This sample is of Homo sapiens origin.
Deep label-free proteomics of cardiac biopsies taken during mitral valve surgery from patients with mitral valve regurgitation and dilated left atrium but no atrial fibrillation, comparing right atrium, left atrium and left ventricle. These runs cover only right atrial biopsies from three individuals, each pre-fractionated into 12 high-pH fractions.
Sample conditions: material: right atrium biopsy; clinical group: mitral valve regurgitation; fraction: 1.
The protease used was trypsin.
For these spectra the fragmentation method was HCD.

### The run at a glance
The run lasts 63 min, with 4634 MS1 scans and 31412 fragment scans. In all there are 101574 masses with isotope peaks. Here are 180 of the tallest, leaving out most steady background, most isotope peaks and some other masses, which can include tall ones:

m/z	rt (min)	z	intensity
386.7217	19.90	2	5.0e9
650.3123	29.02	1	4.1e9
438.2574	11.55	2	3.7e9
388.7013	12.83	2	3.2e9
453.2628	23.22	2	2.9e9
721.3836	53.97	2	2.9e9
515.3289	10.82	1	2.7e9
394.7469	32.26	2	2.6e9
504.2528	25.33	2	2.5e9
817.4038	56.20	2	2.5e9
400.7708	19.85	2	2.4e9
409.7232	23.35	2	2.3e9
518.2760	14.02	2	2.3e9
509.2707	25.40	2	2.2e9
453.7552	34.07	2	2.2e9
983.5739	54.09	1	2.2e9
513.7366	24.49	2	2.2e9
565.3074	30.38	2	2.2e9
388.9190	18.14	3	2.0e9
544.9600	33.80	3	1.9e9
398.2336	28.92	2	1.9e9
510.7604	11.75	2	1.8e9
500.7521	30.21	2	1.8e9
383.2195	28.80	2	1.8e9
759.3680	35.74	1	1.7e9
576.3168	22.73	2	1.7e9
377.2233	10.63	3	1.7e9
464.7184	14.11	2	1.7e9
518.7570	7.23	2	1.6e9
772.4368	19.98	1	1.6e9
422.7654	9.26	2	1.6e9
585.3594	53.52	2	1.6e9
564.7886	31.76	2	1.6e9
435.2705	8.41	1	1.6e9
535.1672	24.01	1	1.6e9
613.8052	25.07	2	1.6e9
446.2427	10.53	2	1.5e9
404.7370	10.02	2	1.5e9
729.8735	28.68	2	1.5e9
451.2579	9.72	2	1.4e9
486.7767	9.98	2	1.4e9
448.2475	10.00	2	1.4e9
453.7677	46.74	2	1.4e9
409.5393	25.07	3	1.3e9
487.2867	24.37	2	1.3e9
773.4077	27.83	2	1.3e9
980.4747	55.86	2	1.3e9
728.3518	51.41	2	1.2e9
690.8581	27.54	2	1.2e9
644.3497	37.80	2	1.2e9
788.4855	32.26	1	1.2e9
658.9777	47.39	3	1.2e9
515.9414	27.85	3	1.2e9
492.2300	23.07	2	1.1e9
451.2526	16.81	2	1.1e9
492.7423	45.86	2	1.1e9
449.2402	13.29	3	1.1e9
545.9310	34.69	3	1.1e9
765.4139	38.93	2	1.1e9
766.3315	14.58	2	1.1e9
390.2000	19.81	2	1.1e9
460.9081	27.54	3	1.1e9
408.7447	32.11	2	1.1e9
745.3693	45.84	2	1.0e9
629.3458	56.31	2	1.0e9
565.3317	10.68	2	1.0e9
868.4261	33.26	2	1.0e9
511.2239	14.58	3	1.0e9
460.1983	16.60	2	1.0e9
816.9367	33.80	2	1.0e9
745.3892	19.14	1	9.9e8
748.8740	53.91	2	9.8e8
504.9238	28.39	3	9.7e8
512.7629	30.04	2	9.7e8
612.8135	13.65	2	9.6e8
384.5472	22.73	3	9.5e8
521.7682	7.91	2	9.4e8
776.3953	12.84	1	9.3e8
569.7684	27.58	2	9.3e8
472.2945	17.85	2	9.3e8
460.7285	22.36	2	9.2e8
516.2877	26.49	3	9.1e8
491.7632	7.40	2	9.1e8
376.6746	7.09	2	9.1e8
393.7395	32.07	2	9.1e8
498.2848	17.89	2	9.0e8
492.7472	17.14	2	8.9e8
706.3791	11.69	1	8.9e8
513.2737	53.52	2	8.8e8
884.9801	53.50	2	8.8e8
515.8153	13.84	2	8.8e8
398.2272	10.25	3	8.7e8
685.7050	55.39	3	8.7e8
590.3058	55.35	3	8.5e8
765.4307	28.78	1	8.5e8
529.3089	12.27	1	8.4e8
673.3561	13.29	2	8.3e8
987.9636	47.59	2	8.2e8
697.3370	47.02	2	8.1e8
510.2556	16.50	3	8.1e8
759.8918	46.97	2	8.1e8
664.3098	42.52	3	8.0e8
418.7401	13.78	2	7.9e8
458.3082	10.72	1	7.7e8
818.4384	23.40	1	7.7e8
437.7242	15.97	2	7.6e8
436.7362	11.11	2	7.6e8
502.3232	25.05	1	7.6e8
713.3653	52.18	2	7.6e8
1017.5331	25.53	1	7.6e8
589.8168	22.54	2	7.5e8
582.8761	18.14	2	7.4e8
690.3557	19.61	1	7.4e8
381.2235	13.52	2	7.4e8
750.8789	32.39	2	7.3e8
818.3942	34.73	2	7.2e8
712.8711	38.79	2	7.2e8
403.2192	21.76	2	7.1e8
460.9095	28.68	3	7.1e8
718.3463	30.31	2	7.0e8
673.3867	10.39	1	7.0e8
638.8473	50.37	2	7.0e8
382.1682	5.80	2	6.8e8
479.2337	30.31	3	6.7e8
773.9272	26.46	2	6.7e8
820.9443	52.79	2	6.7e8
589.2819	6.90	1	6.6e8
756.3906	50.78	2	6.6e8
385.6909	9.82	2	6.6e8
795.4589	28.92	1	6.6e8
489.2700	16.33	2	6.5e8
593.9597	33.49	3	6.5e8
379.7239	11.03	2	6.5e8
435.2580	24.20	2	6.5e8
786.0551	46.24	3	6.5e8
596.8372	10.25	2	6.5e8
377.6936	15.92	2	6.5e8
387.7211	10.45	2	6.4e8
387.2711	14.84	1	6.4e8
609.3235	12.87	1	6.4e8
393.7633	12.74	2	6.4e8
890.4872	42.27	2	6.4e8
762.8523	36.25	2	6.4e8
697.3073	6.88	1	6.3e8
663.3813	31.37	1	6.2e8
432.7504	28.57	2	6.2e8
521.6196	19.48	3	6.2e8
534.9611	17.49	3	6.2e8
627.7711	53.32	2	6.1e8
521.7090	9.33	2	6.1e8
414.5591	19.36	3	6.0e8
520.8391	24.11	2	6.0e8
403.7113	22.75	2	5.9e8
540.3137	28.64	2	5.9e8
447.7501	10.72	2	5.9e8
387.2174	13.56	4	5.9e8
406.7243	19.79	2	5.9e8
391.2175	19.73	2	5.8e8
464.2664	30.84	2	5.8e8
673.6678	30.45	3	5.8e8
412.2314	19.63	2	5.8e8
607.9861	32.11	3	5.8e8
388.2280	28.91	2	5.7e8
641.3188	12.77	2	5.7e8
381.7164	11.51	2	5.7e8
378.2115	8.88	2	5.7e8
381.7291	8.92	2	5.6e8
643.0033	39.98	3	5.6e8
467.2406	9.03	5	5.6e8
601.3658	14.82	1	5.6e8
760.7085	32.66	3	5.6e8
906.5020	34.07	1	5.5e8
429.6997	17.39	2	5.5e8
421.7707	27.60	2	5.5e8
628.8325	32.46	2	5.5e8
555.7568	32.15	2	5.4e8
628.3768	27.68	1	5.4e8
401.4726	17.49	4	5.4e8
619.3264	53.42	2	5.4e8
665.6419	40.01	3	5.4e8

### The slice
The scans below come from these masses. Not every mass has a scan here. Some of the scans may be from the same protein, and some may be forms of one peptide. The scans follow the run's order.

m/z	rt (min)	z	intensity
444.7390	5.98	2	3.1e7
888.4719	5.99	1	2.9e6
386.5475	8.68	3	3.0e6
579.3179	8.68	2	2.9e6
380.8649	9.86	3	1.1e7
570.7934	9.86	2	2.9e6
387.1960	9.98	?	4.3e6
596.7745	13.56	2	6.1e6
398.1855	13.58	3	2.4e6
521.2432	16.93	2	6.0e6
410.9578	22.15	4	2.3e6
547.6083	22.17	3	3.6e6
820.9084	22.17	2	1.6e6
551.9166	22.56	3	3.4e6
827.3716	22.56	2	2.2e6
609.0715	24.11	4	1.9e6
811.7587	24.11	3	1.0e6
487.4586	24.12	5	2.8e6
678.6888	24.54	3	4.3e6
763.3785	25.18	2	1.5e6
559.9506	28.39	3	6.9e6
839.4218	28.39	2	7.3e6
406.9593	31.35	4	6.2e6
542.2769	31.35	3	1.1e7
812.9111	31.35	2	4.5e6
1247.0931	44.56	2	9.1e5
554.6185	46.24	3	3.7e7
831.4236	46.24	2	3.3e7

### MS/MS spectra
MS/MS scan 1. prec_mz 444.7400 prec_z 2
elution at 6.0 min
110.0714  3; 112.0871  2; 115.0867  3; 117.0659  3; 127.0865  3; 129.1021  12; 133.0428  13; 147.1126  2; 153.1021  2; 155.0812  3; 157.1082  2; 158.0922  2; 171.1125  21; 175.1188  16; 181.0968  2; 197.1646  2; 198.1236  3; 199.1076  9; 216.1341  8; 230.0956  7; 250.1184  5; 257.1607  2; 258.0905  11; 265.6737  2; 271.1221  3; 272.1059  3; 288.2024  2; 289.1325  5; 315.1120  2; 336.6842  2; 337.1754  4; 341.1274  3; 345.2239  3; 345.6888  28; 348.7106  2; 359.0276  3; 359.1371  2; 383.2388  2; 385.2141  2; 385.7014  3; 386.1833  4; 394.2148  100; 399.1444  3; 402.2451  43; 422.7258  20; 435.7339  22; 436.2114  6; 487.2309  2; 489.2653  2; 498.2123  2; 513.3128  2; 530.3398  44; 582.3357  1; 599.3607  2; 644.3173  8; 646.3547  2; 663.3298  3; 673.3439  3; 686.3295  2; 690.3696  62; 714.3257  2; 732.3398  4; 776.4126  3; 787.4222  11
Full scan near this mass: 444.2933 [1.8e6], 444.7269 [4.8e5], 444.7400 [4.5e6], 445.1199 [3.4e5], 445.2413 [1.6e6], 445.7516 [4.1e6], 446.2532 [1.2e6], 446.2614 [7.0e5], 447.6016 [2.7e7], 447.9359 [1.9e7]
Sequences that fit: {"TPC[+57.0215]KGGIR": "very high"}
Assignments:
110.0714  3 (?); 112.0871  2 (Imm-R-NH3); 115.0867  3 (?); 117.0659  3 (?); 127.0865  3 (?); 129.1021  12 (?); 133.0428  13 (Imm-C(cam)); 147.1126  2 (?); 153.1021  2 (?); 155.0812  3 (?); 157.1082  2 (y1-H2O); 158.0922  2 (y1-NH3); 171.1125  21 (a2); 175.1188  16 (y1); 181.0968  2 (b2-H2O); 197.1646  2 (?); 198.1236  3 (?); 199.1076  9 (b2); 216.1341  8 (?); 230.0956  7 (internal-PC[+57.0215]-CO); 250.1184  5 (?); 257.1607  2 (y5-NH3²⁺); 258.0905  11 (internal-PC[+57.0215]); 265.6737  2 (y5²⁺); 271.1221  3 (?); 272.1059  3 (?); 288.2024  2 (y2); 289.1325  5 (internal-C[+57.0215]K); 315.1120  2 (?); 336.6842  2 (?); 337.1754  4 (y6-NH3²⁺); 341.1274  3 (b3-H2O); 345.2239  3 (y3); 345.6888  28 (y6²⁺); 348.7106  2 (?); 359.0276  3 (?); 359.1371  2 (b3); 383.2388  2 (?); 385.2141  2 (y4-NH3); 385.7014  3 (y7-NH3²⁺); 386.1833  4 (internal-PC[+57.0215]K); 394.2148  100 (y7²⁺); 399.1444  3 (?); 402.2451  43 (y4); 422.7258  20 (?); 435.7339  22 (precursor-H2O²⁺); 436.2114  6 (?); 487.2309  2 (b4); 489.2653  2 (?); 498.2123  2 (?); 513.3128  2 (y5-NH3); 530.3398  44 (y5); 582.3357  1 (?); 599.3607  2 (?); 644.3173  8 (?); 646.3547  2 (?); 663.3298  3 (?); 673.3439  3 (y6-NH3); 686.3295  2 (?); 690.3696  62 (y6); 714.3257  2 (?); 732.3398  4 (?); 776.4126  3 (?); 787.4222  11 (y7)

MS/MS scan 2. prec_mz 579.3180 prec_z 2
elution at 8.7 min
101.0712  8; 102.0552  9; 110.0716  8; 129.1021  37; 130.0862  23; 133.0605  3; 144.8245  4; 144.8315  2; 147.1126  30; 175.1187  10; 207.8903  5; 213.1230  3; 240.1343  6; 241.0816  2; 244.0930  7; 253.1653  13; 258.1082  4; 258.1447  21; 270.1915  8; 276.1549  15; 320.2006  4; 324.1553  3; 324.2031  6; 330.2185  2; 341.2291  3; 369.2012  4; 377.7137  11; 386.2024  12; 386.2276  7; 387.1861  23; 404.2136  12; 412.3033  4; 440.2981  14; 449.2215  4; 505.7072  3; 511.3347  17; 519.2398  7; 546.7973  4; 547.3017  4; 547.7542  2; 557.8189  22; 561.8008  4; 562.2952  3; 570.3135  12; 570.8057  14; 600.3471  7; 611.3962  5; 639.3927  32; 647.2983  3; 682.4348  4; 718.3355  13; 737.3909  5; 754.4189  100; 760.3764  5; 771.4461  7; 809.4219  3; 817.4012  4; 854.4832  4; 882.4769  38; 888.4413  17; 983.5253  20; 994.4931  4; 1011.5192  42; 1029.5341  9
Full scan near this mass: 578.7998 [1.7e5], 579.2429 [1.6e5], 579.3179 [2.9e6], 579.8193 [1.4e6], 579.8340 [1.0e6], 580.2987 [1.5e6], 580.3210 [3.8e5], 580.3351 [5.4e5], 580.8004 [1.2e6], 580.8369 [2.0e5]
Sequences that fit: {"LRAVAQDQEK": "very high"}
Assignments:
101.0712  8 (Imm-Q); 102.0552  9 (Imm-E); 110.0716  8 (?); 129.1021  37 (y1-H2O); 130.0862  23 (y1-NH3); 133.0605  3 (?); 144.8245  4 (?); 144.8315  2 (?); 147.1126  30 (y1); 175.1187  10 (?); 207.8903  5 (?); 213.1230  3 (?); 240.1343  6 (?); 241.0816  2 (?); 244.0930  7 (internal-QD); 253.1653  13 (b2-NH3); 258.1082  4 (internal-QE); 258.1447  21 (y2-H2O); 270.1915  8 (b2); 276.1549  15 (y2); 320.2006  4 (b6²⁺); 324.1553  3 (y5²⁺); 324.2031  6 (b3-NH3); 330.2185  2 (?); 341.2291  3 (b3); 369.2012  4 (b7-NH3²⁺); 377.7137  11 (b7²⁺); 386.2024  12 (y3-H2O); 386.2276  7 (?); 387.1861  23 (y3-NH3); 404.2136  12 (y3); 412.3033  4 (a4); 440.2981  14 (b4); 449.2215  4 (?); 505.7072  3 (?); 511.3347  17 (b5); 519.2398  7 (y4); 546.7973  4 (?); 547.3017  4 (?); 547.7542  2 (?); 557.8189  22 (?); 561.8008  4 (?); 562.2952  3 (?); 570.3135  12 (precursor-H2O²⁺); 570.8057  14 (precursor-NH3²⁺); 600.3471  7 (?); 611.3962  5 (a6); 639.3927  32 (b6); 647.2983  3 (y5); 682.4348  4 (?); 718.3355  13 (y6); 737.3909  5 (b7-NH3); 754.4189  100 (b7); 760.3764  5 (?); 771.4461  7 (?); 809.4219  3 (?); 817.4012  4 (y7); 854.4832  4 (a8); 882.4769  38 (b8); 888.4413  17 (y8); 983.5253  20 (a9); 994.4931  4 (b9-NH3); 1011.5192  42 (b9); 1029.5341  9 (?)

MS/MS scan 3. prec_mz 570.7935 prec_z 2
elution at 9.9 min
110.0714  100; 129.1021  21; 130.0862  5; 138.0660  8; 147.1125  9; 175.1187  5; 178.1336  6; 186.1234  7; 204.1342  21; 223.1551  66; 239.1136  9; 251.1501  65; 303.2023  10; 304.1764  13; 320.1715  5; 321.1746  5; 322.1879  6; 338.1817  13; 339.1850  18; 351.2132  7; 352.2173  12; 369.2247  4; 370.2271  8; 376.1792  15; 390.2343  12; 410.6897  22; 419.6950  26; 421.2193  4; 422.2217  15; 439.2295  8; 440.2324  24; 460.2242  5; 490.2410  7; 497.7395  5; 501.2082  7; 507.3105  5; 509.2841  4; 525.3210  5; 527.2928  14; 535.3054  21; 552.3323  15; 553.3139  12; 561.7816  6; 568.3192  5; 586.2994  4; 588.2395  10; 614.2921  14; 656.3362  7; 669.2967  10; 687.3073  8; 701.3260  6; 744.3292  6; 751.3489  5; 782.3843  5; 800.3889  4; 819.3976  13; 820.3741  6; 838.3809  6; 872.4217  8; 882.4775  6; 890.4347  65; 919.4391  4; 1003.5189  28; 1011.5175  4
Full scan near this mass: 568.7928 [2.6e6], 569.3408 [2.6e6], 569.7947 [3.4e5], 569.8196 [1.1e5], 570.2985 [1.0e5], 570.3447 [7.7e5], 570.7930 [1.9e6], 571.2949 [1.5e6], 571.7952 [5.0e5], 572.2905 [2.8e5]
Sequences that fit: {"HLAYEHSVGK": "very high"}
Assignments:
110.0714  100 (Imm-H); 129.1021  21 (y1-H2O); 130.0862  5 (y1-NH3); 138.0660  8 (?); 147.1125  9 (y1); 175.1187  5 (?); 178.1336  6 (?); 186.1234  7 (y2-H2O); 204.1342  21 (y2); 223.1551  66 (a2); 239.1136  9 (?); 251.1501  65 (b2); 303.2023  10 (y3); 304.1764  13 (b3-H2O); 320.1715  5 (?); 321.1746  5 (?); 322.1879  6 (b3); 338.1817  13 (?); 339.1850  18 (?); 351.2132  7 (?); 352.2173  12 (?); 369.2247  4 (?); 370.2271  8 (?); 376.1792  15 (b6²⁺); 390.2343  12 (y4); 410.6897  22 (b7-H2O²⁺); 419.6950  26 (b7²⁺); 421.2193  4 (?); 422.2217  15 (?); 439.2295  8 (?); 440.2324  24 (?); 460.2242  5 (b8-H2O²⁺); 490.2410  7 (?); 497.7395  5 (b9²⁺); 501.2082  7 (internal-AYEH); 507.3105  5 (?); 509.2841  4 (y5-H2O); 525.3210  5 (?); 527.2928  14 (y5); 535.3054  21 (?); 552.3323  15 (?); 553.3139  12 (?); 561.7816  6 (precursor-H2O²⁺); 568.3192  5 (?); 586.2994  4 (a5); 588.2395  10 (?); 614.2921  14 (b5); 656.3362  7 (y6); 669.2967  10 (?); 687.3073  8 (?); 701.3260  6 (?); 744.3292  6 (?); 751.3489  5 (b6); 782.3843  5 (?); 800.3889  4 (?); 819.3976  13 (y7); 820.3741  6 (b7-H2O); 838.3809  6 (b7); 872.4217  8 (y8-H2O); 882.4775  6 (?); 890.4347  65 (y8); 919.4391  4 (b8-H2O); 1003.5189  28 (y9); 1011.5175  4 (?)

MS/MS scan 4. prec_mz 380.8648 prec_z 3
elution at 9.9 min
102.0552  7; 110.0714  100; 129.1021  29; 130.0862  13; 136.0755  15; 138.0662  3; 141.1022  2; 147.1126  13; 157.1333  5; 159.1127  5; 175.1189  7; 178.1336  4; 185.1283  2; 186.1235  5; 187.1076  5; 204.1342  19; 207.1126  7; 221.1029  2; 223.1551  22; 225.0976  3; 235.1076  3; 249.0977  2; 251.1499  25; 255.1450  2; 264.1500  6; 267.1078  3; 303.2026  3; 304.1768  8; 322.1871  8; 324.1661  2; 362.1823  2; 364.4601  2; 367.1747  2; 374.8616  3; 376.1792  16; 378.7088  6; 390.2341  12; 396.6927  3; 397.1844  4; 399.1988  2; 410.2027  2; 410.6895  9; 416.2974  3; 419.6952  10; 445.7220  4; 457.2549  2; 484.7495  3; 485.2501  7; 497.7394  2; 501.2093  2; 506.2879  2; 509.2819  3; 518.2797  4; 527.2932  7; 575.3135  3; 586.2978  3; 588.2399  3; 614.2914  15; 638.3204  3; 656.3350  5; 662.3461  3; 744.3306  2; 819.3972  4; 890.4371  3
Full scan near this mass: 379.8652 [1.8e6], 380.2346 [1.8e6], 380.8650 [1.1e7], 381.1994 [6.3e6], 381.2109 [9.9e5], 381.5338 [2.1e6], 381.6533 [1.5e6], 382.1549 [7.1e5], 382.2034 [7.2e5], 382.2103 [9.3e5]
Same neutral mass as scan 3, at another charge and at about the same time. Recurring here: that scan's y1, y2, y3, y4, y5, y6, y7 and y8.
Sequences that fit: {"HLAYEHSVGK": "very high"}
Assignments:
102.0552  7 (Imm-E); 110.0714  100 (Imm-H); 129.1021  29 (y1-H2O); 130.0862  13 (y1-NH3); 136.0755  15 (Imm-Y); 138.0662  3 (?); 141.1022  2 (?); 147.1126  13 (y1); 157.1333  5 (internal-LA-CO); 159.1127  5 (?); 175.1189  7 (?); 178.1336  4 (?); 185.1283  2 (internal-LA); 186.1235  5 (y2-H2O); 187.1076  5 (y2-NH3); 204.1342  19 (y2); 207.1126  7 (internal-AY-CO); 221.1029  2 (?); 223.1551  22 (a2); 225.0976  3 (internal-HS); 235.1076  3 (internal-AY); 249.0977  2 (internal-EH-H2O); 251.1499  25 (b2); 255.1450  2 (y5-H2O²⁺); 264.1500  6 (y5²⁺); 267.1078  3 (internal-EH); 303.2026  3 (y3); 304.1768  8 (b3-H2O); 322.1871  8 (b3); 324.1661  2 (internal-HSV); 362.1823  2 (?); 364.4601  2 (?); 367.1747  2 (b6-H2O²⁺); 374.8616  3 (precursor-H2O³⁺); 376.1792  16 (b6²⁺); 378.7088  6 (?); 390.2341  12 (y4); 396.6927  3 (?); 397.1844  4 (?); 399.1988  2 (?); 410.2027  2 (y7²⁺); 410.6895  9 (b7-H2O²⁺); 416.2974  3 (?); 419.6952  10 (b7²⁺); 445.7220  4 (y8²⁺); 457.2549  2 (a4); 484.7495  3 (?); 485.2501  7 (b4); 497.7394  2 (b9²⁺); 501.2093  2 (internal-AYEH); 506.2879  2 (?); 509.2819  3 (y5-H2O); 518.2797  4 (?); 527.2932  7 (y5); 575.3135  3 (?); 586.2978  3 (a5); 588.2399  3 (?); 614.2914  15 (b5); 638.3204  3 (y6-H2O); 656.3350  5 (y6); 662.3461  3 (?); 744.3306  2 (?); 819.3972  4 (y7); 890.4371  3 (y8)

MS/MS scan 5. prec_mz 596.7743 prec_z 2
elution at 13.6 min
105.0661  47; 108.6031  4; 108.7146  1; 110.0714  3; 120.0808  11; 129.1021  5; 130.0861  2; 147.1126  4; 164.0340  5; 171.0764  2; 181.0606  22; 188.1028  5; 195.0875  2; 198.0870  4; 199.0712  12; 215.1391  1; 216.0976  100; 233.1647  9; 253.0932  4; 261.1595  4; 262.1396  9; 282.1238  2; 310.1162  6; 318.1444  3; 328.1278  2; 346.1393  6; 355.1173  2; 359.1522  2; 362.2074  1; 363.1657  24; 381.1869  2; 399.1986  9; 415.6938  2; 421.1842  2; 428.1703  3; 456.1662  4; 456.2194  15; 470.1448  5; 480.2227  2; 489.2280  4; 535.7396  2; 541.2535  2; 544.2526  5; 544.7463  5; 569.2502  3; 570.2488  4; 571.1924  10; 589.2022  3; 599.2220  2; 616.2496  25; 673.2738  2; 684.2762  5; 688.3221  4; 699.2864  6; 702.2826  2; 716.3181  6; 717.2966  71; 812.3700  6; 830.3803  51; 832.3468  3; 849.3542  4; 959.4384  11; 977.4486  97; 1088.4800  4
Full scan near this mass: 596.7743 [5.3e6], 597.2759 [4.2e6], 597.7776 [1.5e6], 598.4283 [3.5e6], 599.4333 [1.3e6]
Sequences that fit: {"SQFLTC[+57.0215]GHDK": "very high"}
Assignments:
105.0661  47 (?); 108.6031  4 (?); 108.7146  1 (?); 110.0714  3 (Imm-H); 120.0808  11 (Imm-F); 129.1021  5 (y1-H2O); 130.0861  2 (y1-NH3); 147.1126  4 (y1); 164.0340  5 (?); 171.0764  2 (?); 181.0606  22 (?); 188.1028  5 (a2); 195.0875  2 (internal-GH); 198.0870  4 (b2-H2O); 199.0712  12 (b2-NH3); 215.1391  1 (internal-LT); 216.0976  100 (b2); 233.1647  9 (internal-FL-CO); 253.0932  4 (internal-HD); 261.1595  4 (internal-FL); 262.1396  9 (y2); 282.1238  2 (?); 310.1162  6 (internal-GHD); 318.1444  3 (?); 328.1278  2 (?); 346.1393  6 (b3-NH3); 355.1173  2 (internal-C[+57.0215]GH); 359.1522  2 (y6²⁺); 362.2074  1 (internal-FLT); 363.1657  24 (b3); 381.1869  2 (y3-H2O); 399.1986  9 (y3); 415.6938  2 (y7²⁺); 421.1842  2 (?); 428.1703  3 (?); 456.1662  4 (internal-TC[+57.0215]GH); 456.2194  15 (y4); 470.1448  5 (internal-C[+57.0215]GHD); 480.2227  2 (y8-H2O²⁺); 489.2280  4 (y8²⁺); 535.7396  2 (?); 541.2535  2 (?); 544.2526  5 (y9-H2O²⁺); 544.7463  5 (y9-NH3²⁺); 569.2502  3 (?); 570.2488  4 (?); 571.1924  10 (?); 589.2022  3 (?); 599.2220  2 (y5-NH3); 616.2496  25 (y5); 673.2738  2 (?); 684.2762  5 (?); 688.3221  4 (?); 699.2864  6 (y6-H2O); 702.2826  2 (?); 716.3181  6 (?); 717.2966  71 (y6); 812.3700  6 (y7-H2O); 830.3803  51 (y7); 832.3468  3 (?); 849.3542  4 (?); 959.4384  11 (y8-H2O); 977.4486  97 (y8); 1088.4800  4 (y9-NH3)

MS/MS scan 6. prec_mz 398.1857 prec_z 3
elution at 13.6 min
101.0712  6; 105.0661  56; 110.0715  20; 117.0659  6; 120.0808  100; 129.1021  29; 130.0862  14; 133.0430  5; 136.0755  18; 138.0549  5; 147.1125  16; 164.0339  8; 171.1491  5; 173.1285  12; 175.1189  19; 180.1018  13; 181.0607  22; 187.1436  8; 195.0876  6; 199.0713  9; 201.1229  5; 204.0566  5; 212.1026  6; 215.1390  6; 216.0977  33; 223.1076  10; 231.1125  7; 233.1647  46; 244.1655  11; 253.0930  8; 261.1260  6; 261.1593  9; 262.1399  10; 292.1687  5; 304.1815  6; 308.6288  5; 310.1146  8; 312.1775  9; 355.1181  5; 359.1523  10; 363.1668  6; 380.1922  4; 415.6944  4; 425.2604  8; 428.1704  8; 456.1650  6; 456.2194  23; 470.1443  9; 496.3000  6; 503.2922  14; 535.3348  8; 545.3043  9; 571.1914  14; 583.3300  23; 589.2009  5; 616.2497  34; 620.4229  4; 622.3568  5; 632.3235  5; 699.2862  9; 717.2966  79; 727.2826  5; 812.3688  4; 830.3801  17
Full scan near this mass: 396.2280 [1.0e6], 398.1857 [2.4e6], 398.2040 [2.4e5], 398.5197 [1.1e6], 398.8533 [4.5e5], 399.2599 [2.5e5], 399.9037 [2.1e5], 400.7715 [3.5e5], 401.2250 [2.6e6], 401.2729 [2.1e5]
The same neutral mass as scan 5, in a different charge state and at about the same time. Shared peaks include scan 5's y1, y2, y4, y5, y6, y6²⁺, y7 and y7²⁺.
Sequences that fit: {"SQFLTC[+57.0215]GHDK": "very high"}
Assignments:
101.0712  6 (Imm-Q); 105.0661  56 (?); 110.0715  20 (Imm-H); 117.0659  6 (?); 120.0808  100 (Imm-F); 129.1021  29 (y1-H2O); 130.0862  14 (y1-NH3); 133.0430  5 (Imm-C(cam)); 136.0755  18 (?); 138.0549  5 (?); 147.1125  16 (y1); 164.0339  8 (?); 171.1491  5 (?); 173.1285  12 (?); 175.1189  19 (?); 180.1018  13 (?); 181.0607  22 (?); 187.1436  8 (internal-LT-CO); 195.0876  6 (internal-GH); 199.0713  9 (b2-NH3); 201.1229  5 (?); 204.0566  5 (?); 212.1026  6 (?); 215.1390  6 (internal-LT); 216.0977  33 (b2); 223.1076  10 (?); 231.1125  7 (?); 233.1647  46 (internal-FL-CO); 244.1655  11 (?); 253.0930  8 (internal-HD); 261.1260  6 (?); 261.1593  9 (internal-FL); 262.1399  10 (y2); 292.1687  5 (?); 304.1815  6 (?); 308.6288  5 (y5²⁺); 310.1146  8 (internal-GHD); 312.1775  9 (?); 355.1181  5 (internal-C[+57.0215]GH); 359.1523  10 (y6²⁺); 363.1668  6 (b3); 380.1922  4 (?); 415.6944  4 (y7²⁺); 425.2604  8 (?); 428.1704  8 (?); 456.1650  6 (internal-TC[+57.0215]GH); 456.2194  23 (y4); 470.1443  9 (internal-C[+57.0215]GHD); 496.3000  6 (?); 503.2922  14 (?); 535.3348  8 (?); 545.3043  9 (?); 571.1914  14 (?); 583.3300  23 (?); 589.2009  5 (?); 616.2497  34 (y5); 620.4229  4 (?); 622.3568  5 (?); 632.3235  5 (?); 699.2862  9 (y6-H2O); 717.2966  79 (y6); 727.2826  5 (?); 812.3688  4 (y7-H2O); 830.3801  17 (y7)

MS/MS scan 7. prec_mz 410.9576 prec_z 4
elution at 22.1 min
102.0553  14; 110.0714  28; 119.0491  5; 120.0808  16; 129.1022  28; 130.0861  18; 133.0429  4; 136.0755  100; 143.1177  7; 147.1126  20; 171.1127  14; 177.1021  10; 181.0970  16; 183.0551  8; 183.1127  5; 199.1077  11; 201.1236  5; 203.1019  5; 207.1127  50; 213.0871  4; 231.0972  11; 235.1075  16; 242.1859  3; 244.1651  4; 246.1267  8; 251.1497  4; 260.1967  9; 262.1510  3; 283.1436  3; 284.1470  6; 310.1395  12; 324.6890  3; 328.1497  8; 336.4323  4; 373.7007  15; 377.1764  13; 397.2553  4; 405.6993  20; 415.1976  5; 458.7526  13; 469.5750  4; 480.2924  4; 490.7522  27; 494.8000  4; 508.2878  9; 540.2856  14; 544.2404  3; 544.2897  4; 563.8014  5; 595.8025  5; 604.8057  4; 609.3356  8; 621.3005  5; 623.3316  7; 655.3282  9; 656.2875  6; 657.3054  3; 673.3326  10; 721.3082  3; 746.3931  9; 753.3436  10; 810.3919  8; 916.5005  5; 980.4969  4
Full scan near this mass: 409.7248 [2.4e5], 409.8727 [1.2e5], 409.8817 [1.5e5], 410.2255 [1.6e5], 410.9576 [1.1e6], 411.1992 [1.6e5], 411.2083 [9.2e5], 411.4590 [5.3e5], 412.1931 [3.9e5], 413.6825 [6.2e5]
Sequences that fit: {"YAPTEVGLHEM[+15.9949]HIK": "very high"}
Assignments:
102.0553  14 (Imm-E); 110.0714  28 (Imm-H); 119.0491  5 (?); 120.0808  16 (?); 129.1022  28 (y1-H2O); 130.0861  18 (y1-NH3); 133.0429  4 (?); 136.0755  100 (Imm-Y); 143.1177  7 (internal-GL-CO); 147.1126  20 (y1); 171.1127  14 (internal-GL); 177.1021  10 (?); 181.0970  16 (internal-PT-H2O); 183.0551  8 (?); 183.1127  5 (?); 199.1077  11 (internal-PT); 201.1236  5 (?); 203.1019  5 (internal-TE-CO); 207.1127  50 (a2); 213.0871  4 (internal-TE-H2O); 231.0972  11 (internal-TE); 235.1075  16 (b2); 242.1859  3 (y2-H2O); 244.1651  4 (?); 246.1267  8 (?); 251.1497  4 (internal-LH); 260.1967  9 (y2); 262.1510  3 (?); 283.1436  3 (?); 284.1470  6 (?); 310.1395  12 (internal-PTE-H2O); 324.6890  3 (?); 328.1497  8 (internal-PTE); 336.4323  4 (?); 373.7007  15 (y6-CH4SO²⁺); 377.1764  13 (?); 397.2553  4 (y3); 405.6993  20 (y6²⁺); 415.1976  5 (b4-H2O); 458.7526  13 (y8-CH4SO²⁺); 469.5750  4 (y12³⁺); 480.2924  4 (y4-CH4SO); 490.7522  27 (y8²⁺); 494.8000  4 (?); 508.2878  9 (y9-CH4SO²⁺); 540.2856  14 (y9²⁺); 544.2404  3 (b5-H2O); 544.2897  4 (y4); 563.8014  5 (?); 595.8025  5 (y10-H2O²⁺); 604.8057  4 (y10²⁺); 609.3356  8 (y5-CH4SO); 621.3005  5 (?); 623.3316  7 (y11-CH4SO²⁺); 655.3282  9 (y11²⁺); 656.2875  6 (?); 657.3054  3 (?); 673.3326  10 (y5); 721.3082  3 (?); 746.3931  9 (y6-CH4SO); 753.3436  10 (?); 810.3919  8 (y6); 916.5005  5 (y8-CH4SO); 980.4969  4 (y8)

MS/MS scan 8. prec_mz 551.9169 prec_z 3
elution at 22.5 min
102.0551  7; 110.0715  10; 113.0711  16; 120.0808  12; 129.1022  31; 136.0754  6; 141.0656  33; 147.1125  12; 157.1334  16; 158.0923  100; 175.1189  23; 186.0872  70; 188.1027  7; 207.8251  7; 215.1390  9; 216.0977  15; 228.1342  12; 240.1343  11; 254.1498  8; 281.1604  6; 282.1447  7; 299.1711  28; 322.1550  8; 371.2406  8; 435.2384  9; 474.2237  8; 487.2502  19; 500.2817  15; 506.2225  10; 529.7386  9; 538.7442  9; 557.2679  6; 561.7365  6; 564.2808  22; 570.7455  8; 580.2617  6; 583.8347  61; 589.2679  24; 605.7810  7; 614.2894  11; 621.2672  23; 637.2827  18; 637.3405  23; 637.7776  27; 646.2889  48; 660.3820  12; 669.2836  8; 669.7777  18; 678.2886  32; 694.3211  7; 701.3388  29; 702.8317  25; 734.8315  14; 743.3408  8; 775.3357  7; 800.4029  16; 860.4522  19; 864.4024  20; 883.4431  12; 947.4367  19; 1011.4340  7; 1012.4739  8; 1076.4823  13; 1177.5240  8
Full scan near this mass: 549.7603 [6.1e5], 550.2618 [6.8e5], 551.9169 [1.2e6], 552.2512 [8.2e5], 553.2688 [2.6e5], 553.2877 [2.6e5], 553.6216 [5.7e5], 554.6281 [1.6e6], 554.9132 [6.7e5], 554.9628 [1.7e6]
Sequences that fit: {"NAINTEM[+15.9949]YHEIM[+15.9949]R": "very high"}
Assignments:
102.0551  7 (Imm-E); 110.0715  10 (Imm-H); 113.0711  16 (?); 120.0808  12 (?); 129.1022  31 (?); 136.0754  6 (Imm-Y); 141.0656  33 (?); 147.1125  12 (?); 157.1334  16 (?); 158.0923  100 (a2); 175.1189  23 (y1); 186.0872  70 (b2); 188.1027  7 (internal-NT-CO); 207.8251  7 (?); 215.1390  9 (?); 216.0977  15 (internal-NT); 228.1342  12 (internal-IN); 240.1343  11 (?); 254.1498  8 (?); 281.1604  6 (b3-H2O); 282.1447  7 (b3-NH3); 299.1711  28 (b3); 322.1550  8 (y2); 371.2406  8 (y3-CH4SO); 435.2384  9 (y3); 474.2237  8 (y7-CH4SO²⁺); 487.2502  19 (?); 500.2817  15 (y4-CH4SO); 506.2225  10 (y7²⁺); 529.7386  9 (?); 538.7442  9 (y8-CH4SO²⁺); 557.2679  6 (?); 561.7365  6 (y8-H2O²⁺); 564.2808  22 (y4); 570.7455  8 (y8²⁺); 580.2617  6 (?); 583.8347  61 (?); 589.2679  24 (y9-CH4SO²⁺); 605.7810  7 (?); 614.2894  11 (?); 621.2672  23 (y9²⁺); 637.2827  18 (?); 637.3405  23 (y5-CH4SO); 637.7776  27 (?); 646.2889  48 (y10-CH4SO²⁺); 660.3820  12 (?); 669.2836  8 (y10-H2O²⁺); 669.7777  18 (y10-NH3²⁺); 678.2886  32 (y10²⁺); 694.3211  7 (?); 701.3388  29 (y5); 702.8317  25 (y11-CH4SO²⁺); 734.8315  14 (y11²⁺); 743.3408  8 (?); 775.3357  7 (?); 800.4029  16 (y6-CH4SO); 860.4522  19 (?); 864.4024  20 (y6); 883.4431  12 (?); 947.4367  19 (y7-CH4SO); 1011.4340  7 (y7); 1012.4739  8 (?); 1076.4823  13 (y8-CH4SO); 1177.5240  8 (y9-CH4SO)

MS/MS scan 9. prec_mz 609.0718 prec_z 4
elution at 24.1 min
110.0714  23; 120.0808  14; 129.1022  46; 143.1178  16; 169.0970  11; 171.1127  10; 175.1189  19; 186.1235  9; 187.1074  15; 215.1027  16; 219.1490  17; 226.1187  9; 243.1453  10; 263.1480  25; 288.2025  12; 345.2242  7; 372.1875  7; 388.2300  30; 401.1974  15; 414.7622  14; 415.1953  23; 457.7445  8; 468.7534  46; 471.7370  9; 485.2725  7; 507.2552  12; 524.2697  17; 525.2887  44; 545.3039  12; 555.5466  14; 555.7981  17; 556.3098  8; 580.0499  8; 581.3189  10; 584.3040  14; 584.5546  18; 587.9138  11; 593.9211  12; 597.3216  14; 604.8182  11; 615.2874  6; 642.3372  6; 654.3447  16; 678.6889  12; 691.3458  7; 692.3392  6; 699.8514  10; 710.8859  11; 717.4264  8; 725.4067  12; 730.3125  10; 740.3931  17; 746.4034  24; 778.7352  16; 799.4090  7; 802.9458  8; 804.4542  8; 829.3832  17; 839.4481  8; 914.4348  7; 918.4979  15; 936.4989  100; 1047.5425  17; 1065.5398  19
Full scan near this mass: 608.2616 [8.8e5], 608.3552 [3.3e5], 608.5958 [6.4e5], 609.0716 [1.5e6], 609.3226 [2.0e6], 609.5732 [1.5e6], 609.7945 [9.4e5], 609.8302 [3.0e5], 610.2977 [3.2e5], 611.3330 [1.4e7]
Sequences that fit: {"VDGKEYHLAINKEPNSLHGGVR": "very high"}
Assignments:
110.0714  23 (Imm-H); 120.0808  14 (?); 129.1022  46 (?); 143.1178  16 (?); 169.0970  11 (?); 171.1127  10 (?); 175.1189  19 (y1); 186.1235  9 (internal-GK); 187.1074  15 (a2); 215.1027  16 (b2); 219.1490  17 (?); 226.1187  9 (?); 243.1453  10 (internal-NK); 263.1480  25 (y5²⁺); 288.2025  12 (?); 345.2242  7 (?); 372.1875  7 (internal-NKE); 388.2300  30 (y4); 401.1974  15 (?); 414.7622  14 (?); 415.1953  23 (b7²⁺); 457.7445  8 (?); 468.7534  46 (y9²⁺); 471.7370  9 (b8²⁺); 485.2725  7 (internal-INKE); 507.2552  12 (b9²⁺); 524.2697  17 (y10-H2O²⁺); 525.2887  44 (y5); 545.3039  12 (?); 555.5466  14 (y20⁴⁺); 555.7981  17 (y20⁴⁺+i); 556.3098  8 (?); 580.0499  8 (?); 581.3189  10 (y16³⁺); 584.3040  14 (y21⁴⁺); 584.5546  18 (y21⁴⁺+i); 587.9138  11 (?); 593.9211  12 (?); 597.3216  14 (y11²⁺); 604.8182  11 (precursor-NH3⁴⁺); 615.2874  6 (?); 642.3372  6 (?); 654.3447  16 (y12²⁺); 678.6889  12 (y18³⁺); 691.3458  7 (?); 692.3392  6 (?); 699.8514  10 (?); 710.8859  11 (y13²⁺); 717.4264  8 (?); 725.4067  12 (y7); 730.3125  10 (?); 740.3931  17 (y20³⁺); 746.4034  24 (y14²⁺); 778.7352  16 (y21³⁺); 799.4090  7 (?); 802.9458  8 (y15²⁺); 804.4542  8 (?); 829.3832  17 (b7); 839.4481  8 (y8); 914.4348  7 (?); 918.4979  15 (y9-H2O); 936.4989  100 (y9); 1047.5425  17 (?); 1065.5398  19 (y10)

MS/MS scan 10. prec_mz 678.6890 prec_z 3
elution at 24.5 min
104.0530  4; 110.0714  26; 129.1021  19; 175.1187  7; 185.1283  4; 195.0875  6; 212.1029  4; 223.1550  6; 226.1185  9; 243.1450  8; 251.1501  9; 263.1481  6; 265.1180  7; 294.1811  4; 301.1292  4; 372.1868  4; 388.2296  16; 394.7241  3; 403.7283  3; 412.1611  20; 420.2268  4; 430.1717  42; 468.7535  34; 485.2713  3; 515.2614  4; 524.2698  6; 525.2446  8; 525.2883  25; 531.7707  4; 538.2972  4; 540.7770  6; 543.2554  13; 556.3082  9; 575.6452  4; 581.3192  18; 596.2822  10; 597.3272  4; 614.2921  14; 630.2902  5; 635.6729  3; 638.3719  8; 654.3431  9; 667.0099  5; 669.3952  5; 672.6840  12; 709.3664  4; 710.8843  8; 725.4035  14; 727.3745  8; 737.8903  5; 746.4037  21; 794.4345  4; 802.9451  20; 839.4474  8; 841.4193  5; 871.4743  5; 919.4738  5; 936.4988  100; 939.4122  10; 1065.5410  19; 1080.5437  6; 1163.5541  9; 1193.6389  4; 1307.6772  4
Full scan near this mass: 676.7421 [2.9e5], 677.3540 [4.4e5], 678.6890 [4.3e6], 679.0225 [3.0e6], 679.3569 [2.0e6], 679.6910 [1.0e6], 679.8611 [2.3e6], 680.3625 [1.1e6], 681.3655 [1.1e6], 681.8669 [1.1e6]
Against scan 9, the neutral mass is about 399.21 Da lighter. Shared peaks include scan 9's y9²⁺, y10, y11²⁺, y12²⁺, y13²⁺, y14²⁺, y15²⁺ and y16³⁺. Moved by the same mass: that scan's b7 to 430.1717 (b3 here).
Sequences that fit: {"EYHLAINKEPNSLHGGVR": "very high"}
Assignments:
104.0530  4 (?); 110.0714  26 (Imm-H); 129.1021  19 (?); 175.1187  7 (y1); 185.1283  4 (internal-LA); 195.0875  6 (internal-HG); 212.1029  4 (internal-PN); 223.1550  6 (internal-HL-CO); 226.1185  9 (?); 243.1450  8 (internal-NK); 251.1501  9 (internal-HL); 263.1481  6 (y5²⁺); 265.1180  7 (a2); 294.1811  4 (?); 301.1292  4 (internal-YH); 372.1868  4 (internal-NKE); 388.2296  16 (y4); 394.7241  3 (?); 403.7283  3 (?); 412.1611  20 (b3-H2O); 420.2268  4 (y8²⁺); 430.1717  42 (b3); 468.7535  34 (y9²⁺); 485.2713  3 (internal-INKE); 515.2614  4 (a4); 524.2698  6 (y10-H2O²⁺); 525.2446  8 (b4-H2O); 525.2883  25 (y5); 531.7707  4 (?); 538.2972  4 (?); 540.7770  6 (b9-H2O²⁺); 543.2554  13 (b4); 556.3082  9 (?); 575.6452  4 (?); 581.3192  18 (y16³⁺); 596.2822  10 (b5-H2O); 597.3272  4 (y11²⁺); 614.2921  14 (b5); 630.2902  5 (?); 635.6729  3 (y17³⁺); 638.3719  8 (y6); 654.3431  9 (y12²⁺); 667.0099  5 (?); 669.3952  5 (?); 672.6840  12 (precursor-H2O³⁺); 709.3664  4 (b6-H2O); 710.8843  8 (y13²⁺); 725.4035  14 (y7); 727.3745  8 (b6); 737.8903  5 (y14-NH3²⁺); 746.4037  21 (y14²⁺); 794.4345  4 (y15-NH3²⁺); 802.9451  20 (y15²⁺); 839.4474  8 (y8); 841.4193  5 (b7); 871.4743  5 (y16²⁺); 919.4738  5 (y9-NH3); 936.4988  100 (y9); 939.4122  10 (?); 1065.5410  19 (y10); 1080.5437  6 (b9-H2O); 1163.5541  9 (?); 1193.6389  4 (y11); 1307.6772  4 (y12)

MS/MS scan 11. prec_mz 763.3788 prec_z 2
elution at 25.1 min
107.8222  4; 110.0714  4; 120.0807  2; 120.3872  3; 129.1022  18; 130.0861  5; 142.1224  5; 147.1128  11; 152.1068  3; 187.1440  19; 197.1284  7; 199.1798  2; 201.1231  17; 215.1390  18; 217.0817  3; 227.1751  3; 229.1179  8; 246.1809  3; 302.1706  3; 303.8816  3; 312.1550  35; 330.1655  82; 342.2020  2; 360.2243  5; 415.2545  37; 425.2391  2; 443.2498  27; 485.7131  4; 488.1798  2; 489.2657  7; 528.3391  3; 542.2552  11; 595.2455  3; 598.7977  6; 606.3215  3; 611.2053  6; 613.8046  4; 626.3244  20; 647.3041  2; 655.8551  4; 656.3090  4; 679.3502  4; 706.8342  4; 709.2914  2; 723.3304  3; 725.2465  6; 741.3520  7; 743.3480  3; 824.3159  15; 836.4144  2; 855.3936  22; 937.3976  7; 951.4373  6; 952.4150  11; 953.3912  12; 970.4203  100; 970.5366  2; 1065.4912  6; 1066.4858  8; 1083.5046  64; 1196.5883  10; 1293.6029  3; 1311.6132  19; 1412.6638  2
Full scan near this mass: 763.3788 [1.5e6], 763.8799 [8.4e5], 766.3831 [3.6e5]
Sequences that fit: {"LTDIIN[+0.9840]NDHENVK": "high", "LTDIINN[+0.9840]DHENVK": "very low"}
Localization is not certain.
Assignments for the first candidate:
107.8222  4 (?); 110.0714  4 (Imm-H); 120.0807  2 (?); 120.3872  3 (?); 129.1022  18 (y1-H2O); 130.0861  5 (y1-NH3); 142.1224  5 (?); 147.1128  11 (y1); 152.1068  3 (?); 187.1440  19 (a2); 197.1284  7 (b2-H2O); 199.1798  2 (internal-II-CO); 201.1231  17 (internal-DI-CO); 215.1390  18 (b2); 217.0817  3 (internal-TD); 227.1751  3 (internal-II); 229.1179  8 (internal-DI); 246.1809  3 (y2); 302.1706  3 (a3); 303.8816  3 (?); 312.1550  35 (b3-H2O); 330.1655  82 (b3); 342.2020  2 (internal-DII); 360.2243  5 (y3); 415.2545  37 (a4); 425.2391  2 (b4-H2O); 443.2498  27 (b4); 485.7131  4 (y8²⁺); 488.1798  2 (?); 489.2657  7 (y4); 528.3391  3 (?); 542.2552  11 (y9²⁺); 595.2455  3 (?); 598.7977  6 (y10²⁺); 606.3215  3 (?); 611.2053  6 (?); 613.8046  4 (?); 626.3244  20 (y5); 647.3041  2 (y11-H2O²⁺); 655.8551  4 (?); 656.3090  4 (y11²⁺); 679.3502  4 (?); 706.8342  4 (y12²⁺); 709.2914  2 (?); 723.3304  3 (?); 725.2465  6 (?); 741.3520  7 (y6); 743.3480  3 (?); 824.3159  15 (?); 836.4144  2 (?); 855.3936  22 (y7); 937.3976  7 (?); 951.4373  6 (?); 952.4150  11 (y8-H2O); 953.3912  12 (y8-NH3); 970.4203  100 (y8); 970.5366  2 (?); 1065.4912  6 (y9-H2O); 1066.4858  8 (y9-NH3); 1083.5046  64 (y9); 1196.5883  10 (y10); 1293.6029  3 (y11-H2O); 1311.6132  19 (y11); 1412.6638  2 (y12)

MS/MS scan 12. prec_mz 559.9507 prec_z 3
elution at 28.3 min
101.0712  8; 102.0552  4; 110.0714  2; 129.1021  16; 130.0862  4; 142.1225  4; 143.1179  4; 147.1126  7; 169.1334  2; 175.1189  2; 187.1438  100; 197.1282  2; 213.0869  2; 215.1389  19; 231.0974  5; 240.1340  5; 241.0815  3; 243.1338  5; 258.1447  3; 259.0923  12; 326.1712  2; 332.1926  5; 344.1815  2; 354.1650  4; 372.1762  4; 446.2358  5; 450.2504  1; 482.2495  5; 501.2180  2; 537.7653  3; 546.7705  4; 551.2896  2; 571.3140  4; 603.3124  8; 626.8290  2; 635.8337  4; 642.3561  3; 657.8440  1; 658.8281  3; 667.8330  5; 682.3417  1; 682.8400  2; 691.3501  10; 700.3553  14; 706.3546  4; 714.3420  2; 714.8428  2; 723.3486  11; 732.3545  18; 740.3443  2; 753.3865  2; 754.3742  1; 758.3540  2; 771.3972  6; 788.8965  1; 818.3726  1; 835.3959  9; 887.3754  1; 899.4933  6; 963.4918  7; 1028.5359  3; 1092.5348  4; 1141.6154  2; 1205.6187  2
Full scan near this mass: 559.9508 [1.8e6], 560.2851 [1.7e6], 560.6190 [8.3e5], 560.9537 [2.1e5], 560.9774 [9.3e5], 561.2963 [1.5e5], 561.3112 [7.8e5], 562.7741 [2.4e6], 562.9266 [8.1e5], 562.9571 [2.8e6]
Sequences that fit: {"TIEELEKEM[+15.9949]LNGQK": "very high"}
Assignments:
101.0712  8 (Imm-Q); 102.0552  4 (Imm-E); 110.0714  2 (?); 129.1021  16 (y1-H2O); 130.0862  4 (y1-NH3); 142.1225  4 (?); 143.1179  4 (?); 147.1126  7 (y1); 169.1334  2 (?); 175.1189  2 (?); 187.1438  100 (a2); 197.1282  2 (b2-H2O); 213.0869  2 (?); 215.1389  19 (b2); 231.0974  5 (internal-EE-CO); 240.1340  5 (?); 241.0815  3 (internal-EE-H2O); 243.1338  5 (internal-IE); 258.1447  3 (y2-NH3); 259.0923  12 (internal-EE); 326.1712  2 (b3-H2O); 332.1926  5 (y3); 344.1815  2 (b3); 354.1650  4 (internal-IEE-H2O); 372.1762  4 (internal-IEE); 446.2358  5 (y4); 450.2504  1 (y8-CH4SO²⁺); 482.2495  5 (y8²⁺); 501.2180  2 (internal-EELE); 537.7653  3 (y9-H2O²⁺); 546.7705  4 (y9²⁺); 551.2896  2 (?); 571.3140  4 (y10-CH4SO²⁺); 603.3124  8 (y10²⁺); 626.8290  2 (?); 635.8337  4 (y11-CH4SO²⁺); 642.3561  3 (y6-CH4SO); 657.8440  1 (?); 658.8281  3 (y11-H2O²⁺); 667.8330  5 (y11²⁺); 682.3417  1 (?); 682.8400  2 (?); 691.3501  10 (?); 700.3553  14 (y12-CH4SO²⁺); 706.3546  4 (y6); 714.3420  2 (?); 714.8428  2 (?); 723.3486  11 (y12-H2O²⁺); 732.3545  18 (y12²⁺); 740.3443  2 (?); 753.3865  2 (?); 754.3742  1 (?); 758.3540  2 (?); 771.3972  6 (y7-CH4SO); 788.8965  1 (y13²⁺); 818.3726  1 (y7-NH3); 835.3959  9 (y7); 887.3754  1 (?); 899.4933  6 (y8-CH4SO); 963.4918  7 (y8); 1028.5359  3 (y9-CH4SO); 1092.5348  4 (y9); 1141.6154  2 (y10-CH4SO); 1205.6187  2 (y10)

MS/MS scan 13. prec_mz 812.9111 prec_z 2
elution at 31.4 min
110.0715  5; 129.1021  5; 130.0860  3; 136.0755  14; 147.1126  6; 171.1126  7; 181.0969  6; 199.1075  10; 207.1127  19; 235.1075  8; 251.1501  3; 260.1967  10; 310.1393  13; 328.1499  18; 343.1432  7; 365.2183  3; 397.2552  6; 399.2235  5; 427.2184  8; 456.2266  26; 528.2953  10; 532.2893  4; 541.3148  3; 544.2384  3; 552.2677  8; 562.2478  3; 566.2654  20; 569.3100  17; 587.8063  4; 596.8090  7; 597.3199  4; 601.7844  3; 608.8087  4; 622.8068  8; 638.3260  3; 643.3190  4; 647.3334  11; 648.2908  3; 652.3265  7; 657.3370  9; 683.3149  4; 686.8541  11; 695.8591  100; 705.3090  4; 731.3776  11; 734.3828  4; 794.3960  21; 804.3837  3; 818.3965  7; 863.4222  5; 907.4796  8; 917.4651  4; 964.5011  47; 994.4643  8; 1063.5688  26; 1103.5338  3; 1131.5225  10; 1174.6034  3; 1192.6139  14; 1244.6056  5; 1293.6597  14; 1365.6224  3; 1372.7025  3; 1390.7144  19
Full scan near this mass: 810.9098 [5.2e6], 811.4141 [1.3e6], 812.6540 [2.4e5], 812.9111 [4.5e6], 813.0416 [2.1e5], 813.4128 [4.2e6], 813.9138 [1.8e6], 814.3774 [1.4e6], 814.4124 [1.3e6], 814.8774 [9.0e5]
Compared with scan 7, the neutral mass is about 15.99 Da lighter. Shared peaks include that scan's b2, y1, y2 and y3. Shifted by that mass, divided by the ion's charge: that scan's y4 to 528.2953, y5 to 657.3370, y6 to 794.3960, y8 to 964.5011, y9²⁺ to 532.2893.
Sequences that fit: {"YAPTEVGLHEMHIK": "very high"}
Assignments:
110.0715  5 (Imm-H); 129.1021  5 (y1-H2O); 130.0860  3 (y1-NH3); 136.0755  14 (Imm-Y); 147.1126  6 (y1); 171.1126  7 (internal-GL); 181.0969  6 (internal-PT-H2O); 199.1075  10 (internal-PT); 207.1127  19 (a2); 235.1075  8 (b2); 251.1501  3 (internal-LH); 260.1967  10 (y2); 310.1393  13 (internal-PTE-H2O); 328.1499  18 (internal-PTE); 343.1432  7 (?); 365.2183  3 (?); 397.2552  6 (y3); 399.2235  5 (internal-EVGL); 427.2184  8 (internal-PTEV); 456.2266  26 (?); 528.2953  10 (y4); 532.2893  4 (y9²⁺); 541.3148  3 (?); 544.2384  3 (b5-H2O); 552.2677  8 (?); 562.2478  3 (b5); 566.2654  20 (?); 569.3100  17 (?); 587.8063  4 (y10-H2O²⁺); 596.8090  7 (y10²⁺); 597.3199  4 (internal-PTEVGL); 601.7844  3 (?); 608.8087  4 (?); 622.8068  8 (?); 638.3260  3 (y11-H2O²⁺); 643.3190  4 (?); 647.3334  11 (y11²⁺); 648.2908  3 (?); 652.3265  7 (?); 657.3370  9 (y5); 683.3149  4 (b12²⁺); 686.8541  11 (y12-H2O²⁺); 695.8591  100 (y12²⁺); 705.3090  4 (?); 731.3776  11 (y13²⁺); 734.3828  4 (?); 794.3960  21 (y6); 804.3837  3 (?); 818.3965  7 (?); 863.4222  5 (?); 907.4796  8 (y7); 917.4651  4 (?); 964.5011  47 (y8); 994.4643  8 (?); 1063.5688  26 (y9); 1103.5338  3 (?); 1131.5225  10 (?); 1174.6034  3 (y10-H2O); 1192.6139  14 (y10); 1244.6056  5 (?); 1293.6597  14 (y11); 1365.6224  3 (b12); 1372.7025  3 (y12-H2O); 1390.7144  19 (y12)

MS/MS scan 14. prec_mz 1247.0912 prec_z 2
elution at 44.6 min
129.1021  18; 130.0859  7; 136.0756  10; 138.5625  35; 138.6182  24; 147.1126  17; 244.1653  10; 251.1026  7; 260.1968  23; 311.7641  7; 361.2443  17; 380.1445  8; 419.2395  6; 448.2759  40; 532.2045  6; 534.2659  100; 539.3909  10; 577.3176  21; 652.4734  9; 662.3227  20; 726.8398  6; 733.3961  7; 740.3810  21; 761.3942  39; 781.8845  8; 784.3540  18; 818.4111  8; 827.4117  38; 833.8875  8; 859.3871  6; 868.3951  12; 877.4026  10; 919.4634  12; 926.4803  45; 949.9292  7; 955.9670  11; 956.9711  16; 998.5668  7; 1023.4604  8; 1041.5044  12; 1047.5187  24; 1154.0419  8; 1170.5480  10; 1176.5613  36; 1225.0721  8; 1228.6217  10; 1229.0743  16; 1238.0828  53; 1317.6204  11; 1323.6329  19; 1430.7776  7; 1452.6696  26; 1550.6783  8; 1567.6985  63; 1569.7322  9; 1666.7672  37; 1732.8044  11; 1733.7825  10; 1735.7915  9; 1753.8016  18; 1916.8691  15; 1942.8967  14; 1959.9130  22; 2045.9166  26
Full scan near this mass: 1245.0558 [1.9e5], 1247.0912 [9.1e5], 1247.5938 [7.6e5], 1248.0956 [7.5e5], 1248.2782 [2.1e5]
Sequences that fit: {"RVYDQVGTQEFEDVSYESTLK": "very high"}
Assignments:
129.1021  18 (y1-H2O); 130.0859  7 (y1-NH3); 136.0756  10 (Imm-Y); 138.5625  35 (?); 138.6182  24 (?); 147.1126  17 (y1); 244.1653  10 (?); 251.1026  7 (internal-SY); 260.1968  23 (y2); 311.7641  7 (?); 361.2443  17 (y3); 380.1445  8 (internal-SYE); 419.2395  6 (b3); 448.2759  40 (y4); 532.2045  6 (?); 534.2659  100 (b4); 539.3909  10 (?); 577.3176  21 (y5); 652.4734  9 (?); 662.3227  20 (b5); 726.8398  6 (b12²⁺); 733.3961  7 (a6); 740.3810  21 (y6); 761.3942  39 (b6); 781.8845  8 (?); 784.3540  18 (b13²⁺); 818.4111  8 (b7); 827.4117  38 (y7); 833.8875  8 (b14²⁺); 859.3871  6 (?); 868.3951  12 (b15-H2O²⁺); 877.4026  10 (b15²⁺); 919.4634  12 (b8); 926.4803  45 (y8); 949.9292  7 (b16-H2O²⁺); 955.9670  11 (?); 956.9711  16 (?); 998.5668  7 (?); 1023.4604  8 (b17²⁺); 1041.5044  12 (y9); 1047.5187  24 (b9); 1154.0419  8 (?); 1170.5480  10 (y10); 1176.5613  36 (b10); 1225.0721  8 (?); 1228.6217  10 (?); 1229.0743  16 (?); 1238.0828  53 (precursor-H2O²⁺); 1317.6204  11 (y11); 1323.6329  19 (b11); 1430.7776  7 (?); 1452.6696  26 (b12); 1550.6783  8 (b13-NH3); 1567.6985  63 (b13); 1569.7322  9 (?); 1666.7672  37 (b14); 1732.8044  11 (?); 1733.7825  10 (?); 1735.7915  9 (b15-H2O); 1753.8016  18 (b15); 1916.8691  15 (b16); 1942.8967  14 (y17-NH3); 1959.9130  22 (y17); 2045.9166  26 (b17)

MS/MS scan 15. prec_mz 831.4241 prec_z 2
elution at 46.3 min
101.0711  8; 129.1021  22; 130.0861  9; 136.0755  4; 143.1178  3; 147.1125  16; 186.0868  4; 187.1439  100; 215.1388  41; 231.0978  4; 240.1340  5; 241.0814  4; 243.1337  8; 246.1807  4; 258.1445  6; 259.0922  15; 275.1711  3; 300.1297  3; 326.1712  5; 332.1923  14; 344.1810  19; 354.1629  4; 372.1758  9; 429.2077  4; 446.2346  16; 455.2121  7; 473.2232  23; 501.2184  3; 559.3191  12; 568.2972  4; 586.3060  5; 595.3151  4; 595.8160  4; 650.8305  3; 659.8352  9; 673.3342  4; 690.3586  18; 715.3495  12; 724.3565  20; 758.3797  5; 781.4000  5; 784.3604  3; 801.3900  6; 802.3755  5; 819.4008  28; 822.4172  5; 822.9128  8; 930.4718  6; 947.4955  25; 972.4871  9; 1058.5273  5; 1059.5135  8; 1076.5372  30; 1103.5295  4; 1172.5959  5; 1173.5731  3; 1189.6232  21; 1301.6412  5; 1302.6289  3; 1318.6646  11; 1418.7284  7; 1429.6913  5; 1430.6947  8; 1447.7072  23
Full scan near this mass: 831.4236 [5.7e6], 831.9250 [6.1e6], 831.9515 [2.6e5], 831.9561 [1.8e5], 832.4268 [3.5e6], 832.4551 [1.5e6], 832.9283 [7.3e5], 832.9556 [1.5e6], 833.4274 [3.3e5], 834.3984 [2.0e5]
Relative to scan 12, this peptide measures about 16.00 Da lighter. Recurring here: scan 12's b2, b3, y1, y3 and y4. Moved by the same mass: scan 12's y6 to 690.3586, y7 to 819.4008, y8 to 947.4955, y9 to 1076.5372, y10 to 1189.6232.
Sequences that fit: {"TIEELEKEMLNGQK": "very high"}
Assignments:
101.0711  8 (Imm-Q); 129.1021  22 (y1-H2O); 130.0861  9 (y1-NH3); 136.0755  4 (?); 143.1178  3 (?); 147.1125  16 (y1); 186.0868  4 (internal-GQ); 187.1439  100 (a2); 215.1388  41 (b2); 231.0978  4 (internal-EE-CO); 240.1340  5 (?); 241.0814  4 (internal-EE-H2O); 243.1337  8 (internal-IE); 246.1807  4 (?); 258.1445  6 (y2-NH3); 259.0922  15 (internal-EE); 275.1711  3 (y2); 300.1297  3 (internal-NGQ); 326.1712  5 (b3-H2O); 332.1923  14 (y3); 344.1810  19 (b3); 354.1629  4 (internal-IEE-H2O); 372.1758  9 (internal-IEE); 429.2077  4 (y4-NH3); 446.2346  16 (y4); 455.2121  7 (b4-H2O); 473.2232  23 (b4); 501.2184  3 (internal-EELE); 559.3191  12 (y5); 568.2972  4 (b5-H2O); 586.3060  5 (b5); 595.3151  4 (y10²⁺); 595.8160  4 (y10²⁺+i); 650.8305  3 (y11-H2O²⁺); 659.8352  9 (y11²⁺); 673.3342  4 (y6-NH3); 690.3586  18 (y6); 715.3495  12 (b6); 724.3565  20 (y12²⁺); 758.3797  5 (?); 781.4000  5 (?); 784.3604  3 (?); 801.3900  6 (y7-H2O); 802.3755  5 (y7-NH3); 819.4008  28 (y7); 822.4172  5 (precursor-H2O²⁺); 822.9128  8 (precursor-NH3²⁺); 930.4718  6 (y8-NH3); 947.4955  25 (y8); 972.4871  9 (b8); 1058.5273  5 (y9-H2O); 1059.5135  8 (y9-NH3); 1076.5372  30 (y9); 1103.5295  4 (b9); 1172.5959  5 (y10-NH3); 1173.5731  3 (?); 1189.6232  21 (y10); 1301.6412  5 (y11-NH3); 1302.6289  3 (?); 1318.6646  11 (y11); 1418.7284  7 (?); 1429.6913  5 (y12-H2O); 1430.6947  8 (y12-H2O+i); 1447.7072  23 (y12)

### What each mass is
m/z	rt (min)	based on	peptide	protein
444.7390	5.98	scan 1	TPC[+57.0215]KGGIR	GLUD1 (or a close relative)
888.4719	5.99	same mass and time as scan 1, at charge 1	TPC[+57.0215]KGGIR	GLUD1 (or a close relative)
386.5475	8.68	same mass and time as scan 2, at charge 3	LRAVAQDQEK	SYNE1
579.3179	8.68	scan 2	LRAVAQDQEK	SYNE1
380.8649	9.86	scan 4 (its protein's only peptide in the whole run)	HLAYEHSVGK	PLIN5 (rests on one peptide)
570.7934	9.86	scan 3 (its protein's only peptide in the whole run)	HLAYEHSVGK	PLIN5 (rests on one peptide)
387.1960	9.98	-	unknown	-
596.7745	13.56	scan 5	SQFLTC[+57.0215]GHDK	EML1
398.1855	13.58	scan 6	SQFLTC[+57.0215]GHDK	EML1
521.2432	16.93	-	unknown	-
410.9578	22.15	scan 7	YAPTEVGLHEM[+15.9949]HIK	FLNB
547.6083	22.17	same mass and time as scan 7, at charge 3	YAPTEVGLHEM[+15.9949]HIK	FLNB
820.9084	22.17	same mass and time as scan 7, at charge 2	YAPTEVGLHEM[+15.9949]HIK	FLNB
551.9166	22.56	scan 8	NAINTEM[+15.9949]YHEIM[+15.9949]R	ECI2
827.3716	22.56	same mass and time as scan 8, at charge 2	NAINTEM[+15.9949]YHEIM[+15.9949]R	ECI2
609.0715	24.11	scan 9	VDGKEYHLAINKEPNSLHGGVR	GALM
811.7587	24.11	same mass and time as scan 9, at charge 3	VDGKEYHLAINKEPNSLHGGVR	GALM
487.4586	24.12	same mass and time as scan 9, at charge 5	VDGKEYHLAINKEPNSLHGGVR	GALM
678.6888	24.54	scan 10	EYHLAINKEPNSLHGGVR	GALM
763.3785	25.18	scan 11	LTDIIN[+0.9840]NDHENVK (site uncertain)	GPD1L
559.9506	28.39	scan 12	TIEELEKEM[+15.9949]LNGQK	GPD1L
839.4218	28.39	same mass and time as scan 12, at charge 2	TIEELEKEM[+15.9949]LNGQK	GPD1L
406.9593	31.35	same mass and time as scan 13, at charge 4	YAPTEVGLHEMHIK	FLNB
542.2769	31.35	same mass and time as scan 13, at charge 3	YAPTEVGLHEMHIK	FLNB
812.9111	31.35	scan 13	YAPTEVGLHEMHIK	FLNB
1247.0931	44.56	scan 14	RVYDQVGTQEFEDVSYESTLK	THOP1
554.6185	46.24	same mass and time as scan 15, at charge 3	TIEELEKEMLNGQK	GPD1L
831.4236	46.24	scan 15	TIEELEKEMLNGQK	GPD1L

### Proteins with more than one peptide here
- Scans 9 and 10: 2 peptides of Galactose mutarotase (GALM, Q96C23). These scans cover residues 90-111 of its 342 residues.
- Scans 11, 12 and 15: 2 peptides of Glycerol-3-phosphate dehydrogenase 1-like protein (GPD1L, Q8N335). These scans cover residues 52-64 and 285-298 of its 351 residues.